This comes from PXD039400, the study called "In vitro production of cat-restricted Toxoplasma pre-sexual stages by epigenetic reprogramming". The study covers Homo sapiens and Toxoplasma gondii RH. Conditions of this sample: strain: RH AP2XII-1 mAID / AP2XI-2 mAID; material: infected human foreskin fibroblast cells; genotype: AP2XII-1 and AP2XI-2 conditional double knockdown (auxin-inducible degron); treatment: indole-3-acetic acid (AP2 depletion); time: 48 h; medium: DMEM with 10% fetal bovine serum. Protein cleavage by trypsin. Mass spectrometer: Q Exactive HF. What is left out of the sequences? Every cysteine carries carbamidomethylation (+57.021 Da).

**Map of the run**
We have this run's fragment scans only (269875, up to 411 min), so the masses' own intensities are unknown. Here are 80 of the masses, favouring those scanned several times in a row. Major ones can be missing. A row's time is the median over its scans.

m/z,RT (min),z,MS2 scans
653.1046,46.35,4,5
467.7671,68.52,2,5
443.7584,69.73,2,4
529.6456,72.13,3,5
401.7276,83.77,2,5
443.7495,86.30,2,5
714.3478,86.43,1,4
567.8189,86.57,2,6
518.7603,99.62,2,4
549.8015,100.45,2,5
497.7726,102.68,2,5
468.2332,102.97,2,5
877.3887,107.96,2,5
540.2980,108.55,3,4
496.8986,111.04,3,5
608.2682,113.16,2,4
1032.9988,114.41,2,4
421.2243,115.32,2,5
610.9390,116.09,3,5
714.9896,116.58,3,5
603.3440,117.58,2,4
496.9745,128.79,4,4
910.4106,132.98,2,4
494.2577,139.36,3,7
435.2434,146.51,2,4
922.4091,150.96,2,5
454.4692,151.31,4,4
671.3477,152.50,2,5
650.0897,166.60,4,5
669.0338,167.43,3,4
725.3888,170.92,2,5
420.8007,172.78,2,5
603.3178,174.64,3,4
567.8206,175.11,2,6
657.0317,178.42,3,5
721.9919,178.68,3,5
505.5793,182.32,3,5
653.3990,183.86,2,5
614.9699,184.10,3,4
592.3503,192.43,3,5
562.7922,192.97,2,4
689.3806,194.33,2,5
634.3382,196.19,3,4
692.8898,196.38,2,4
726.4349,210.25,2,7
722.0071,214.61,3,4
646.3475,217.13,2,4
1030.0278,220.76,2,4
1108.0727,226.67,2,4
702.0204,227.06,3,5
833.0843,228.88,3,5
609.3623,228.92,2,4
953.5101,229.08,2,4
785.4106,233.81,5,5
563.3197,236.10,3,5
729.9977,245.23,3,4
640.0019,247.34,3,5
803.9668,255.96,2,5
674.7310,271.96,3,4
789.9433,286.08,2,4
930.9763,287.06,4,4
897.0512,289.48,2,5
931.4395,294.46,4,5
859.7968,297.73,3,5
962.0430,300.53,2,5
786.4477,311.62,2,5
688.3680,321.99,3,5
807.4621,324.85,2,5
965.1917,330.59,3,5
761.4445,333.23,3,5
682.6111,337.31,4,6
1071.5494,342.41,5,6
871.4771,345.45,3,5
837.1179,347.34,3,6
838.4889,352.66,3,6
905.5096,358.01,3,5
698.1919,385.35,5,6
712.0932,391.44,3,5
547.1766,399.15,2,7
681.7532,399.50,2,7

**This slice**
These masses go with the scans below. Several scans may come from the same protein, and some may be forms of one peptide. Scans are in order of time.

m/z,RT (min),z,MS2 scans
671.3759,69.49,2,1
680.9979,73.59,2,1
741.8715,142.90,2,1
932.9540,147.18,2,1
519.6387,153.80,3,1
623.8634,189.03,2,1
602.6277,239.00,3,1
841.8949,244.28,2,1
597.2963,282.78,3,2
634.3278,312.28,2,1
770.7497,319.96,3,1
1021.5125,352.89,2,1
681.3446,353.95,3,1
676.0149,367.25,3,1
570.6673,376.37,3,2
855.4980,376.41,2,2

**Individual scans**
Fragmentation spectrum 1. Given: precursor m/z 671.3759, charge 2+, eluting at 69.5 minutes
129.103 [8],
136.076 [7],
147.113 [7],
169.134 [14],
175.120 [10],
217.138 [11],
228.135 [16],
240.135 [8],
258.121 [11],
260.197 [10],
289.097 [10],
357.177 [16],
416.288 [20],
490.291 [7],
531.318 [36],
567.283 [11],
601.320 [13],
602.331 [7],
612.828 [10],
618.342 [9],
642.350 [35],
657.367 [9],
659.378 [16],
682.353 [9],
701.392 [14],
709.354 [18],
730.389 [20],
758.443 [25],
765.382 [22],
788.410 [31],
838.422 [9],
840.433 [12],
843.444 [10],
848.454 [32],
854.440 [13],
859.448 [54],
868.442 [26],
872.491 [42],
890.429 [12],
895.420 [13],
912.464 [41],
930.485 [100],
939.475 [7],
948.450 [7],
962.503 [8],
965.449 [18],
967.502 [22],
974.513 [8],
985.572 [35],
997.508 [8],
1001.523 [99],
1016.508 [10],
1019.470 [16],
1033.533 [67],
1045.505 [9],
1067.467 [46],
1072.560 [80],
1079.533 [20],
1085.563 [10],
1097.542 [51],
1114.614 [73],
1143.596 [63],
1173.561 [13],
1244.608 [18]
Labelled peaks: 147.113 is y1; 260.197 is y2; 416.288 is y4; 531.318 is y5; 659.378 is y6; 758.443 is y7; 872.491 is y8; 985.572 is y9; 1114.614 is y10; 228.135 is b2; 357.177 is b3; 129.103 is y1-H2O; 642.350 is y6-NH3; 612.828 is y11-H2O++; 567.283 is b5-NH3
Potential peptides:
1) VQELNVQN[Deamidated]GVLK	firm

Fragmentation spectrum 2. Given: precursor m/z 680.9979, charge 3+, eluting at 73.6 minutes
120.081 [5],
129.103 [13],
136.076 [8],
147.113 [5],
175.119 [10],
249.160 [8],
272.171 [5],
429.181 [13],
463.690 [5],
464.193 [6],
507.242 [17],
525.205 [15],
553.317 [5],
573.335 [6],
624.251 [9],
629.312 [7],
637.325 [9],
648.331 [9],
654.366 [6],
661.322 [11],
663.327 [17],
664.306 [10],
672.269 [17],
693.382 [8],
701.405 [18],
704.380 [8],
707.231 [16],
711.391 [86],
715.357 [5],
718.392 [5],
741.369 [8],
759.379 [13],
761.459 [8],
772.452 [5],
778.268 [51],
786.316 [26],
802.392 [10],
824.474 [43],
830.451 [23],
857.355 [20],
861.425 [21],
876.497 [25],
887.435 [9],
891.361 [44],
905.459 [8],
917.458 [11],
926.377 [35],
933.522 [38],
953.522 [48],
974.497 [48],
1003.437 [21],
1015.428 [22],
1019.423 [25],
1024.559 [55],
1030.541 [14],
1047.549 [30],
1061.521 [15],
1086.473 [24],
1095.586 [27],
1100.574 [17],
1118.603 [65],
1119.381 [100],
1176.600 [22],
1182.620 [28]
Labelled peaks: 175.119 is y1; 553.317 is y4; 654.366 is y5; 711.391 is y6; 824.474 is y7; 953.522 is y8; 1024.559 is y9; 1095.586 is y10; 1182.620 is y11; 525.205 is b5; 672.269 is b6; 786.316 is b7; 857.355 is b8; 429.181 is b8++; 1015.428 is b10; 1086.473 is b11; 693.382 is y6-H2O; 926.377 is b9-H2O; 463.690 is b9-H2O++; 120.081 is Imm-F; 464.193 is b9-H2O++ iso1
Potential peptides:
1) HADNSFNASAAEIGTQLHR picked at isotope +2	firm

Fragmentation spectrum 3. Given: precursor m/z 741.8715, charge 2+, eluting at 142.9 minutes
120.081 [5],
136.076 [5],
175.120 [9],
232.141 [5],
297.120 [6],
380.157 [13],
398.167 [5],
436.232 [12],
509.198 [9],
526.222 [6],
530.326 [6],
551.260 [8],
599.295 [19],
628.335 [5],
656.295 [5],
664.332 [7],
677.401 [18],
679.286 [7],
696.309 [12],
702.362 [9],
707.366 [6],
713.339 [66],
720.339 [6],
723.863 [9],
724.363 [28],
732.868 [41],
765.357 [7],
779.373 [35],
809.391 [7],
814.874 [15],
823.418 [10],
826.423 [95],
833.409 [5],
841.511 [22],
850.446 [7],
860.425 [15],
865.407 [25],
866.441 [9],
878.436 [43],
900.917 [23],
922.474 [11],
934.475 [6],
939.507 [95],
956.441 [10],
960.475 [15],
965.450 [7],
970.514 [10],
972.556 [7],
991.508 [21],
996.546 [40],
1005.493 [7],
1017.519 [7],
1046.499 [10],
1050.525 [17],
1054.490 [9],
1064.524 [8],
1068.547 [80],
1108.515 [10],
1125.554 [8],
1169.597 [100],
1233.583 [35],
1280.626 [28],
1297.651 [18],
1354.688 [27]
Labelled peaks: 175.120 is y1; 436.232 is y3; 599.295 is y4; 713.339 is y5; 826.423 is y6; 939.507 is y7; 1068.547 is y8; 1169.597 is y9; 1297.651 is y10; 1354.688 is y11; 696.309 is y5-NH3; 809.391 is y6-NH3; 922.474 is y7-NH3; 1280.626 is y10-NH3; 297.120 is b3-NH3; 398.167 is b4-NH3; 526.222 is b5-H2O; 866.441 is b8-H2O; 732.868 is parent-H2O++; 120.081 is Imm-F; 136.076 is Imm-Y
Potential peptides:
1) QGQTELLNYFNR	firm

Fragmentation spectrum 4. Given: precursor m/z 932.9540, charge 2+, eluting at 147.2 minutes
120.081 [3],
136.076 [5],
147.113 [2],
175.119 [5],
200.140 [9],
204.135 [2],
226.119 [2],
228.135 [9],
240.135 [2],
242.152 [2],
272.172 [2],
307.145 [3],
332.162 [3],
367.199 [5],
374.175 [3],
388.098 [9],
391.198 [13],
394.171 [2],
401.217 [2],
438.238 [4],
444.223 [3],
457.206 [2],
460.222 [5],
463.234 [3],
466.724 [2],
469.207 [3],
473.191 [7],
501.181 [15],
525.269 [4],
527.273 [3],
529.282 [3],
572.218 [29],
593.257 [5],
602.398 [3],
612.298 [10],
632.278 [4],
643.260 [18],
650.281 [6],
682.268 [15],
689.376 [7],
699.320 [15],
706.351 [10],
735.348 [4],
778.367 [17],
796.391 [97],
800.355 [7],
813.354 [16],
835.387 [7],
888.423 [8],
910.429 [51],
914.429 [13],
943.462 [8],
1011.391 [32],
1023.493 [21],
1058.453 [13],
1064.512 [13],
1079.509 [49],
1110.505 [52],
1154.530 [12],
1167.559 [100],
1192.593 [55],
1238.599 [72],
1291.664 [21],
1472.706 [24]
Labelled peaks: 147.113 is y1; 204.135 is y2; 367.199 is y3; 438.238 is y4; 525.269 is y5; 612.298 is y6; 699.320 is y7; 796.391 is y8; 910.429 is y9; 1023.493 is y10; 1167.559 is y12; 1238.599 is y13; 1472.706 is y15; 228.135 is b2; 391.198 is b3; 778.367 is y8-H2O; 374.175 is b3-NH3; 460.222 is b4-H2O; 735.348 is b7-H2O; 200.140 is a2; 469.207 is YSFA internal; 593.257 is PSSSAY internal; 120.081 is Imm-F; 136.076 is Imm-Y
Potential peptides:
1) NLYSFAGSLNPSSSAYGK picked at isotope +2	firm

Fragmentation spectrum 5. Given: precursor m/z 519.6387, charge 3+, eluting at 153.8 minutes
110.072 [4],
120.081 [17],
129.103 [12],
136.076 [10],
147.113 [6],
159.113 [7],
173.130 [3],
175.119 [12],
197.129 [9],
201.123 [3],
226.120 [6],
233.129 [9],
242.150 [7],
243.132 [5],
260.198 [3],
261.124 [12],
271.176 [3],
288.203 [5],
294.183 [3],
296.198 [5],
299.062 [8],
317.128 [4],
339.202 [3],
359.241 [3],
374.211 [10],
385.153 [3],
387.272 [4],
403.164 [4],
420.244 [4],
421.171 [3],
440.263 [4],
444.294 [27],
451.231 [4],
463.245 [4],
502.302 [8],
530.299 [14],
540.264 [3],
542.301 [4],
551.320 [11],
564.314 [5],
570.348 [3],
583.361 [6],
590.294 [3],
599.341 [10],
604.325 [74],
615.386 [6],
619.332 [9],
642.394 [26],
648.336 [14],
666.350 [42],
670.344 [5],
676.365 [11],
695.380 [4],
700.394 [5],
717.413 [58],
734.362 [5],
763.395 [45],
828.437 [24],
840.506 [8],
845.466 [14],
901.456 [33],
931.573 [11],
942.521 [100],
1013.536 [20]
Labelled peaks: 175.119 is y1; 288.203 is y2; 387.272 is y3; 444.294 is y4; 604.325 is y5; 717.413 is y6; 845.466 is y7; 942.521 is y8; 502.302 is b4; 615.386 is b5; 840.506 is b7; 271.176 is y2-NH3; 828.437 is y7-NH3; 463.245 is y8-NH3++; 226.120 is PQ internal; 233.129 is PY-CO internal; 242.150 is QI internal; 261.124 is PY internal; 317.128 is CGV internal; 339.202 is LPQ internal; 374.211 is PYL internal; 136.076 is Imm-Y
Potential peptides:
1) IKPYLPQICGVIR	firm

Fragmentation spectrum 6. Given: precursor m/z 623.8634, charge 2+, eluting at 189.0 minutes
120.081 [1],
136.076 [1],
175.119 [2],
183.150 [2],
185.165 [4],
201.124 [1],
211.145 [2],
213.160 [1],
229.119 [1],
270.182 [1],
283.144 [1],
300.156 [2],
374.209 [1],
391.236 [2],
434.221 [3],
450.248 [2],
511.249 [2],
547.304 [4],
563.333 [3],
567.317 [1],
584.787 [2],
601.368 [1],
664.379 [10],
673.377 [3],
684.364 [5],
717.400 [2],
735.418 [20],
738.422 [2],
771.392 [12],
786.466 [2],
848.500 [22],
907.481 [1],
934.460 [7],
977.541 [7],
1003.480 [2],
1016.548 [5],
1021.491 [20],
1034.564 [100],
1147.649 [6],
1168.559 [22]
Labelled peaks: 175.119 is y1; 450.248 is y3; 563.333 is y4; 664.379 is y5; 735.418 is y6; 848.500 is y7; 977.541 is y8; 1034.564 is y9; 1147.649 is y10; 213.160 is b2; 270.182 is b3; 717.400 is y6-H2O; 1016.548 is y9-H2O; 185.165 is a2; 300.156 is IGE internal; 120.081 is Imm-F
Potential peptides:
1) VIGELATIFQR	firm
Likely interfering peptide: LDTPLYFSYSHLVCR, 3+, precursor 624.31. Ions: 229.119 is b2; 434.221 is y3; 547.304 is y4; 684.364 is y5; 771.392 is y6; 934.460 is y7; 1021.491 is y8; 1168.559 is y9

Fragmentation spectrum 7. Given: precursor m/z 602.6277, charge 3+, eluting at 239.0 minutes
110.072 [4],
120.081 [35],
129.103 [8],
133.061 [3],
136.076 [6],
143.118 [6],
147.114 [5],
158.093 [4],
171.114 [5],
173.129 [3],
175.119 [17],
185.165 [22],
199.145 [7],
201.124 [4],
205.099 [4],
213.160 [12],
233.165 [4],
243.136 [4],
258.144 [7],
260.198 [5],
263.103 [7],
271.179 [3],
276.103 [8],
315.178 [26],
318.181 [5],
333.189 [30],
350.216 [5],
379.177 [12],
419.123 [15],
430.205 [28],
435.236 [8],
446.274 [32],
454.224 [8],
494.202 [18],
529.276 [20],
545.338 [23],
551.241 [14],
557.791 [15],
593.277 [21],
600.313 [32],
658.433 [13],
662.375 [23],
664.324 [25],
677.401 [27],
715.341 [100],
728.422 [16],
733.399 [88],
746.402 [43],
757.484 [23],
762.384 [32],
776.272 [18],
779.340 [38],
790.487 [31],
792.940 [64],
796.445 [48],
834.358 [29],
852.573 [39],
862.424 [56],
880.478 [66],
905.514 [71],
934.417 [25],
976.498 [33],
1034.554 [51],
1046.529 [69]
Labelled peaks: 175.119 is y1; 379.177 is y3; 494.202 is y4; 593.277 is y5; 779.340 is y7; 435.236 is b4; 662.375 is b6; 733.399 is b7; 880.478 is b8; 158.093 is y1-NH3; 315.178 is y3-CH4SO; 430.205 is y4-CH4SO; 529.276 is y5-CH4SO; 600.313 is y6-CH4SO; 715.341 is y7-CH4SO; 110.072 is Imm-H; 120.081 is Imm-F
Potential peptides:
1) SPHLVQAFFDAVDGM[Oxidation]R	firm

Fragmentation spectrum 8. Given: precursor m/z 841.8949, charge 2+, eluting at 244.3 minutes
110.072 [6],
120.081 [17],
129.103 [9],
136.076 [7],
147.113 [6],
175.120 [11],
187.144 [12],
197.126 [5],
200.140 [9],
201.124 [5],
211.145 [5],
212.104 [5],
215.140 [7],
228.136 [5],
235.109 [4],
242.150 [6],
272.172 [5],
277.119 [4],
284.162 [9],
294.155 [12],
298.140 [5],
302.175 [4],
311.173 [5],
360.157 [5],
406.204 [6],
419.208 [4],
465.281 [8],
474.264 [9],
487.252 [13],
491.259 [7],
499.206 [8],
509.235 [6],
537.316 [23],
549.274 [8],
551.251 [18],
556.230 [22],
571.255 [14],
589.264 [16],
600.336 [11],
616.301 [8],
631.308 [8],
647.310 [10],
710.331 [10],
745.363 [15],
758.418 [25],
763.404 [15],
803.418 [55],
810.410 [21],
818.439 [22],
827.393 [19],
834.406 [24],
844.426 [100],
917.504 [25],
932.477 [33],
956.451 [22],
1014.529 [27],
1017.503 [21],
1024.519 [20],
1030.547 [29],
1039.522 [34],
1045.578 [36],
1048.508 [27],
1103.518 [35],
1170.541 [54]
Labelled peaks: 147.113 is y1; 551.251 is y5; 827.393 is y7; 956.451 is y8; 1103.518 is y9; 215.140 is b2; 302.175 is b3; 129.103 is y1-H2O; 200.140 is y2-H2O; 201.124 is y2-NH3; 487.252 is y5-CH4SO; 600.336 is y6-CH4SO; 647.310 is y6-NH3; 763.404 is y7-CH4SO; 197.126 is b2-H2O; 284.162 is b3-H2O; 187.144 is a2; 120.081 is Imm-F; 136.076 is Imm-Y
Potential peptides:
1) TLSFMFEYIGEM[Oxidation]AK	firm

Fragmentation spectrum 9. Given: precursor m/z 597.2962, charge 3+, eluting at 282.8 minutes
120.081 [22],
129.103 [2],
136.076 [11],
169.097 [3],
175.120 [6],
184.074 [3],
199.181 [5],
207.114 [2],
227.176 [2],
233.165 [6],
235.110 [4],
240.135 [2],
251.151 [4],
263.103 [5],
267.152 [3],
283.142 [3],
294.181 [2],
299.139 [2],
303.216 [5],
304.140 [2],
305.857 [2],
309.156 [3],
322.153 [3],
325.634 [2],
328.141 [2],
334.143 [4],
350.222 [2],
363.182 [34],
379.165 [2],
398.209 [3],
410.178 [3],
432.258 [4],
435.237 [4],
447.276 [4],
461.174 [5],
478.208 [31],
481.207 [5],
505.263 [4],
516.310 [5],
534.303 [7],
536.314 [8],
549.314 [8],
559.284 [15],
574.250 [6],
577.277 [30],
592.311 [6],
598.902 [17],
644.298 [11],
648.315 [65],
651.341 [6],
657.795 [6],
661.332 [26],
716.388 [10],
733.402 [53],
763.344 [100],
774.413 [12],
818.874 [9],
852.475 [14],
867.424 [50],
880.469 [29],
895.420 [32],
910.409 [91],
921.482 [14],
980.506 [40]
Relative to scan 7, this peptide measures about 15.99 Da lighter. The peaks in common include that scan's b4, b7, b8 and y1. Shifted by that mass: that scan's y3 to 363.182, y4 to 478.208, y5 to 577.277, y7 to 763.344.
Labelled peaks: 175.120 is y1; 363.182 is y3; 478.208 is y4; 577.277 is y5; 648.315 is y6; 763.344 is y7; 910.409 is y8; 322.153 is b3; 435.237 is b4; 534.303 is b5; 733.402 is b7; 880.469 is b8; 304.140 is b3-H2O; 505.263 is b9-H2O++; 852.475 is a8; 235.110 is FD-CO internal; 251.151 is HL internal; 263.103 is FD internal; 334.143 is FDA internal; 350.222 is HLV internal; 447.276 is PHLV internal; 481.207 is AFFD internal; 120.081 is Imm-F
Potential peptides:
1) SPHLVQAFFDAVDGMR	firm

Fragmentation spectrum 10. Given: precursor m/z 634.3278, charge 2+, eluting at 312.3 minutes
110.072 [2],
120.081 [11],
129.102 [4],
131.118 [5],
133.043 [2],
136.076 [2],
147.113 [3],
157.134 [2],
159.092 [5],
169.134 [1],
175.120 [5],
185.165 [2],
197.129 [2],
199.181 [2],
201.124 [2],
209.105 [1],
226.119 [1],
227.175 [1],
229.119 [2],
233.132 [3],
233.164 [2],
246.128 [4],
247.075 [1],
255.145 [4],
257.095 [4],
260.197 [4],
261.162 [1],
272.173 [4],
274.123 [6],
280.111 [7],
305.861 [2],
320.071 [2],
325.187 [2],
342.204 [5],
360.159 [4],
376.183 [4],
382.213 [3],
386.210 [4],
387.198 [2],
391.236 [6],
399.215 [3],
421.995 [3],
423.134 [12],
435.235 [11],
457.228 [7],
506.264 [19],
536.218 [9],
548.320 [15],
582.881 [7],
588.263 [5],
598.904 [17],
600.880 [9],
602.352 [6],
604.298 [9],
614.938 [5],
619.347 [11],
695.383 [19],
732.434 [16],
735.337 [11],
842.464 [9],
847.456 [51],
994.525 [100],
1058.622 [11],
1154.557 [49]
Labelled peaks: 147.113 is y1; 260.197 is y2; 391.236 is y3; 506.264 is y4; 619.347 is y5; 732.434 is y6; 847.456 is y7; 994.525 is y8; 1154.557 is y9; 274.123 is b2; 536.218 is b4; 129.102 is y1-H2O; 246.128 is a2; 199.181 is LL-CO internal; 201.124 is DL-CO internal; 227.175 is LL internal; 229.119 is DL internal; 247.075 is DM internal; 342.204 is DLL internal; 360.159 is LDM internal; 423.134 is CFD internal; 457.228 is DLLD internal; 120.081 is Imm-F; 133.043 is Imm-C(cam)
Potential peptides:
1) ICFDLLDMLK	firm

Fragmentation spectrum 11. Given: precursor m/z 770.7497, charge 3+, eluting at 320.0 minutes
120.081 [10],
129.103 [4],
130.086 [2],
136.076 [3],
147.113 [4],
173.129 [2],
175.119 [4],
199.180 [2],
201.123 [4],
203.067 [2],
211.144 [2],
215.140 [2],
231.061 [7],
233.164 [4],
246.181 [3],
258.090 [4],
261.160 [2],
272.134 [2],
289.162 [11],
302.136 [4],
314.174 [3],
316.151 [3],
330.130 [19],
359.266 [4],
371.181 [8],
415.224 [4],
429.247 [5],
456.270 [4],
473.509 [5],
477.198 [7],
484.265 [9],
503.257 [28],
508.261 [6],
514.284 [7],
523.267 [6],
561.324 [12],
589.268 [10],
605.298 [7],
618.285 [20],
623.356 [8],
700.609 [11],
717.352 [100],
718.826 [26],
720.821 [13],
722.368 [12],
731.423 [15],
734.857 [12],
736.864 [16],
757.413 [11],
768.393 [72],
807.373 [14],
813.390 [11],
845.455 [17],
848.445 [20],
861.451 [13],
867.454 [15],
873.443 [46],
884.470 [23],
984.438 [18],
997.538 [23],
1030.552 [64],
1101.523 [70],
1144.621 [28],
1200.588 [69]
Labelled peaks: 175.119 is y1; 289.162 is y2; 503.257 is y4; 618.285 is y5; 717.352 is y6; 873.443 is y8; 1101.523 is y10; 1200.588 is y11; 201.123 is b2; 514.284 is b5; 884.470 is b8; 272.134 is y2-NH3; 867.454 is b8-NH3; 173.129 is a2; 215.140 is TL internal; 314.174 is LEA internal; 330.130 is DVD internal
Potential peptides:
1) VTLEALEQIIVNNGVVDVDNR	firm

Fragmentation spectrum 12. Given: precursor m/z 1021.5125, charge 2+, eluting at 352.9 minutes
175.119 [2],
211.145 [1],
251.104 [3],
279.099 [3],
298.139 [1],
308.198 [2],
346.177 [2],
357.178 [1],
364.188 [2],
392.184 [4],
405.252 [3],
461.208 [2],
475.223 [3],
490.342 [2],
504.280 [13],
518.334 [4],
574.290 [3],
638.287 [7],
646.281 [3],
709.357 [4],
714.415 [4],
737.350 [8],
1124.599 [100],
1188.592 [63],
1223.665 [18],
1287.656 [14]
Labelled peaks: 175.119 is y1; 1188.592 is y10; 1287.656 is y11; 279.099 is b2; 392.184 is b3; 1124.599 is y10-CH4SO; 1223.665 is y11-CH4SO; 638.287 is b5-H2O; 737.350 is b6-H2O; 251.104 is a2; 364.188 is a3
Potential peptides:
1) DYIYTVVPLLEDALM[Oxidation]DR	good

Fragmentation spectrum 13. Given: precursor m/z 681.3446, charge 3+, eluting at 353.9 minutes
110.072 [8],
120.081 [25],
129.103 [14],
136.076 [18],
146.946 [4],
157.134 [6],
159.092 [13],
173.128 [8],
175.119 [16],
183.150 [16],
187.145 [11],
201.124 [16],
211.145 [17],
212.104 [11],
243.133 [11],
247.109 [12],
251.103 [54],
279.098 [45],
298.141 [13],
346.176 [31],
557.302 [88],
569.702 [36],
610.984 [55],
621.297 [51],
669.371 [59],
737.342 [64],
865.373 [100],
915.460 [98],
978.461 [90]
Labelled peaks: 175.119 is y1; 865.373 is y7; 978.461 is y8; 279.098 is b2; 557.302 is y5-CH4SO; 251.103 is a2; 173.128 is TV-CO internal; 183.150 is PL-CO internal; 201.124 is TV internal; 211.145 is PL internal; 243.133 is LE internal; 136.076 is Imm-Y
Potential peptides:
1) DYIYTVVPLLEDALM[Oxidation]DR	good

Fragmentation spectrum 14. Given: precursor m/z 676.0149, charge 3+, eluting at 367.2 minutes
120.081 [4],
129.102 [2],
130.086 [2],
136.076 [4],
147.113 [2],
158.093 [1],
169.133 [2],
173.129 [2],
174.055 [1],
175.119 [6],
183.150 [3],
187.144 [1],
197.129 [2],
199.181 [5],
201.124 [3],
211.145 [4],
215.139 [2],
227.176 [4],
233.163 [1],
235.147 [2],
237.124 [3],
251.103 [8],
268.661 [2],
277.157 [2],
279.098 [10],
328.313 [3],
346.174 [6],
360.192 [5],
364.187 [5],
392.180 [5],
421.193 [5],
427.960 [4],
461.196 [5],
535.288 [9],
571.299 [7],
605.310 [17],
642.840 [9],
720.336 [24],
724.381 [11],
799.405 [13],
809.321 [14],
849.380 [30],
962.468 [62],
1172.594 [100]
Compared with scan 12, the neutral mass is about 15.99 Da lighter. Recurring here: that scan's b2, b3 and y1. Moved by the same mass: that scan's y10 to 1172.594.
Labelled peaks: 175.119 is y1; 605.310 is y5; 720.336 is y6; 849.380 is y7; 962.468 is y8; 1172.594 is y10; 279.098 is b2; 392.180 is b3; 158.093 is y1-NH3; 251.103 is a2; 364.187 is a3; 169.133 is VP-CO internal; 173.129 is TV-CO internal; 183.150 is PL-CO internal; 197.129 is VP internal; 199.181 is LL-CO internal; 201.124 is TV internal; 211.145 is PL internal; 227.176 is LL internal; 277.157 is YI internal; 136.076 is Imm-Y
Potential peptides:
1) DYIYTVVPLLEDALMDR	firm

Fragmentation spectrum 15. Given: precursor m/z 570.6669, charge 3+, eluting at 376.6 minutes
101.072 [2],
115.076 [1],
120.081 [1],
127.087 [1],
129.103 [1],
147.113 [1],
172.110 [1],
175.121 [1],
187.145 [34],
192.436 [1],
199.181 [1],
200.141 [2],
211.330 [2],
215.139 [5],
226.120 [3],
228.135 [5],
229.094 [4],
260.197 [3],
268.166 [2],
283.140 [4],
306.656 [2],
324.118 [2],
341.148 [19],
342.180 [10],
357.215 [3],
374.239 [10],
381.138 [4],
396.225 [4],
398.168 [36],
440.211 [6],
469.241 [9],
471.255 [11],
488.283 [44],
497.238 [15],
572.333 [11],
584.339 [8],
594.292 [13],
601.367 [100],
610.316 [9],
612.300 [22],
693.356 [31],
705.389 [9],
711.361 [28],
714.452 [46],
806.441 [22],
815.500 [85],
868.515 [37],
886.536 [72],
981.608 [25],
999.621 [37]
Labelled peaks: 147.113 is y1; 260.197 is y2; 374.239 is y3; 488.283 is y4; 601.367 is y5; 714.452 is y6; 815.500 is y7; 886.536 is y8; 999.621 is y9; 215.139 is b2; 612.300 is b6; 711.361 is b7; 129.103 is y1-H2O; 357.215 is y3-NH3; 471.255 is y4-NH3; 584.339 is y5-NH3; 981.608 is y9-H2O; 594.292 is b6-H2O; 693.356 is b7-H2O; 806.441 is b8-H2O; 187.145 is a2; 200.141 is LN-CO internal; 226.120 is PQ internal; 228.135 is LN internal; 229.094 is NN internal; 268.166 is IGP internal; 283.140 is GPQ internal; 341.148 is PQD internal; 342.180 is LNN internal; 396.225 is IGPQ internal; 398.168 is GPQD internal; 440.211 is PQDV internal; 101.072 is Imm-Q
Potential peptides:
1) TIGPQDVLATLLNNLK	firm

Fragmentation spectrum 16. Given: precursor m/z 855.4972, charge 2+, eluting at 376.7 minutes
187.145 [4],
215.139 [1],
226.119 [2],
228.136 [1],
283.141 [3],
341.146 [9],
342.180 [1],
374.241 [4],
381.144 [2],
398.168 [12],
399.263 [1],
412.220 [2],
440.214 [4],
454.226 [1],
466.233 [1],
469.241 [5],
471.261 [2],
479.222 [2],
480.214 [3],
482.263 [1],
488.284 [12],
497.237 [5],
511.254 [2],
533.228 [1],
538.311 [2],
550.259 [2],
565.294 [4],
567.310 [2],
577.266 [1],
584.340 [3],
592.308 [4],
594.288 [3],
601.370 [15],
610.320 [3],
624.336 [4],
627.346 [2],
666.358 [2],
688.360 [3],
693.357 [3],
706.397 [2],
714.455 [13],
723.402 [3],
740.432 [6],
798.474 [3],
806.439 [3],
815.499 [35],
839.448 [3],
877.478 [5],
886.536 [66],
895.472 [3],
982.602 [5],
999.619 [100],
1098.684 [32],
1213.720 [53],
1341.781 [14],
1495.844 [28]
The same neutral mass as scan 15, in a different charge state and at about the same time. The peaks in common include that scan's b2, y3, y4, y5, y6, y7, y8 and y9.
Labelled peaks: 374.241 is y3; 488.284 is y4; 601.370 is y5; 714.455 is y6; 815.499 is y7; 886.536 is y8; 999.619 is y9; 1098.684 is y10; 1213.720 is y11; 1341.781 is y12; 1495.844 is y14; 215.139 is b2; 895.472 is b9; 471.261 is y4-NH3; 584.340 is y5-NH3; 798.474 is y7-NH3; 982.602 is y9-NH3; 594.288 is b6-H2O; 693.357 is b7-H2O; 806.439 is b8-H2O; 877.478 is b9-H2O; 187.145 is a2; 226.119 is PQ internal; 228.136 is LN internal; 283.141 is GPQ internal; 341.146 is PQD internal; 342.180 is LNN internal; 398.168 is GPQD internal; 399.263 is LATL internal; 440.214 is PQDV internal; 624.336 is PQDVLA internal
Potential peptides:
1) TIGPQDVLATLLNNLK	firm

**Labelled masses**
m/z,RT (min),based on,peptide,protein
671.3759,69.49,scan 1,VQELNVQN[Deamidated]GVLK,Putative U2 small nuclear ribonucleoprotein family protein (B9QFB9)
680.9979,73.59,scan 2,HADNSFNASAAEIGTQLHR picked at isotope +2,Putative syntaxin 5 (B9PMQ7)
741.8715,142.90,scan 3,QGQTELLNYFNR,Putative syntaxin 5 (B9PMQ7)
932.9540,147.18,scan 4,NLYSFAGSLNPSSSAYGK picked at isotope +2,Putative syntaxin 5 (B9PMQ7)
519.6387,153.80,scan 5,IKPYLPQICGVIR,Putative U2 small nuclear ribonucleoprotein family protein (B9QFB9)
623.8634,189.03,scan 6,VIGELATIFQR,Putative syntaxin 5 (B9PMQ7)
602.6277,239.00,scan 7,SPHLVQAFFDAVDGM[Oxidation]R,Putative U2 small nuclear ribonucleoprotein family protein (B9QFB9)
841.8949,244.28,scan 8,TLSFMFEYIGEM[Oxidation]AK,Putative U2 small nuclear ribonucleoprotein family protein (B9QFB9)
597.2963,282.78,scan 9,SPHLVQAFFDAVDGMR,Putative U2 small nuclear ribonucleoprotein family protein (B9QFB9)
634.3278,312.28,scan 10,ICFDLLDMLK,Putative U2 small nuclear ribonucleoprotein family protein (B9QFB9)
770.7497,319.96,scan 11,VTLEALEQIIVNNGVVDVDNR,Putative U2 small nuclear ribonucleoprotein family protein (B9QFB9)
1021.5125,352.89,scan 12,DYIYTVVPLLEDALM[Oxidation]DR,Putative U2 small nuclear ribonucleoprotein family protein (B9QFB9)
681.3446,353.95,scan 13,DYIYTVVPLLEDALM[Oxidation]DR,Putative U2 small nuclear ribonucleoprotein family protein (B9QFB9)
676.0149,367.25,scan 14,DYIYTVVPLLEDALMDR,Putative U2 small nuclear ribonucleoprotein family protein (B9QFB9)
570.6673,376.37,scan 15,TIGPQDVLATLLNNLK,Putative U2 small nuclear ribonucleoprotein family protein (B9QFB9)
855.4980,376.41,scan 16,TIGPQDVLATLLNNLK,Putative U2 small nuclear ribonucleoprotein family protein (B9QFB9)

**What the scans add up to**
- Scans 1, 5, 7, 8, 9, 10, 11, 12, 13, 14, 15 and 16: 8 peptides of Putative U2 small nuclear ribonucleoprotein family protein (BN1205_044490, B9QFB9, Toxoplasma gondii). These scans cover residues 948-968, 1007-1019, 1140-1149, 1169-1184, 1220-1262 and 1305-1320 of its 1386 residues.
- Scans 2, 3, 4 and 6: 4 peptides of Putative syntaxin 5 (BN1205_067660, B9PMQ7, Toxoplasma gondii). These scans cover residues 34-52, 152-169, 207-217 and 245-256 of its 283 residues.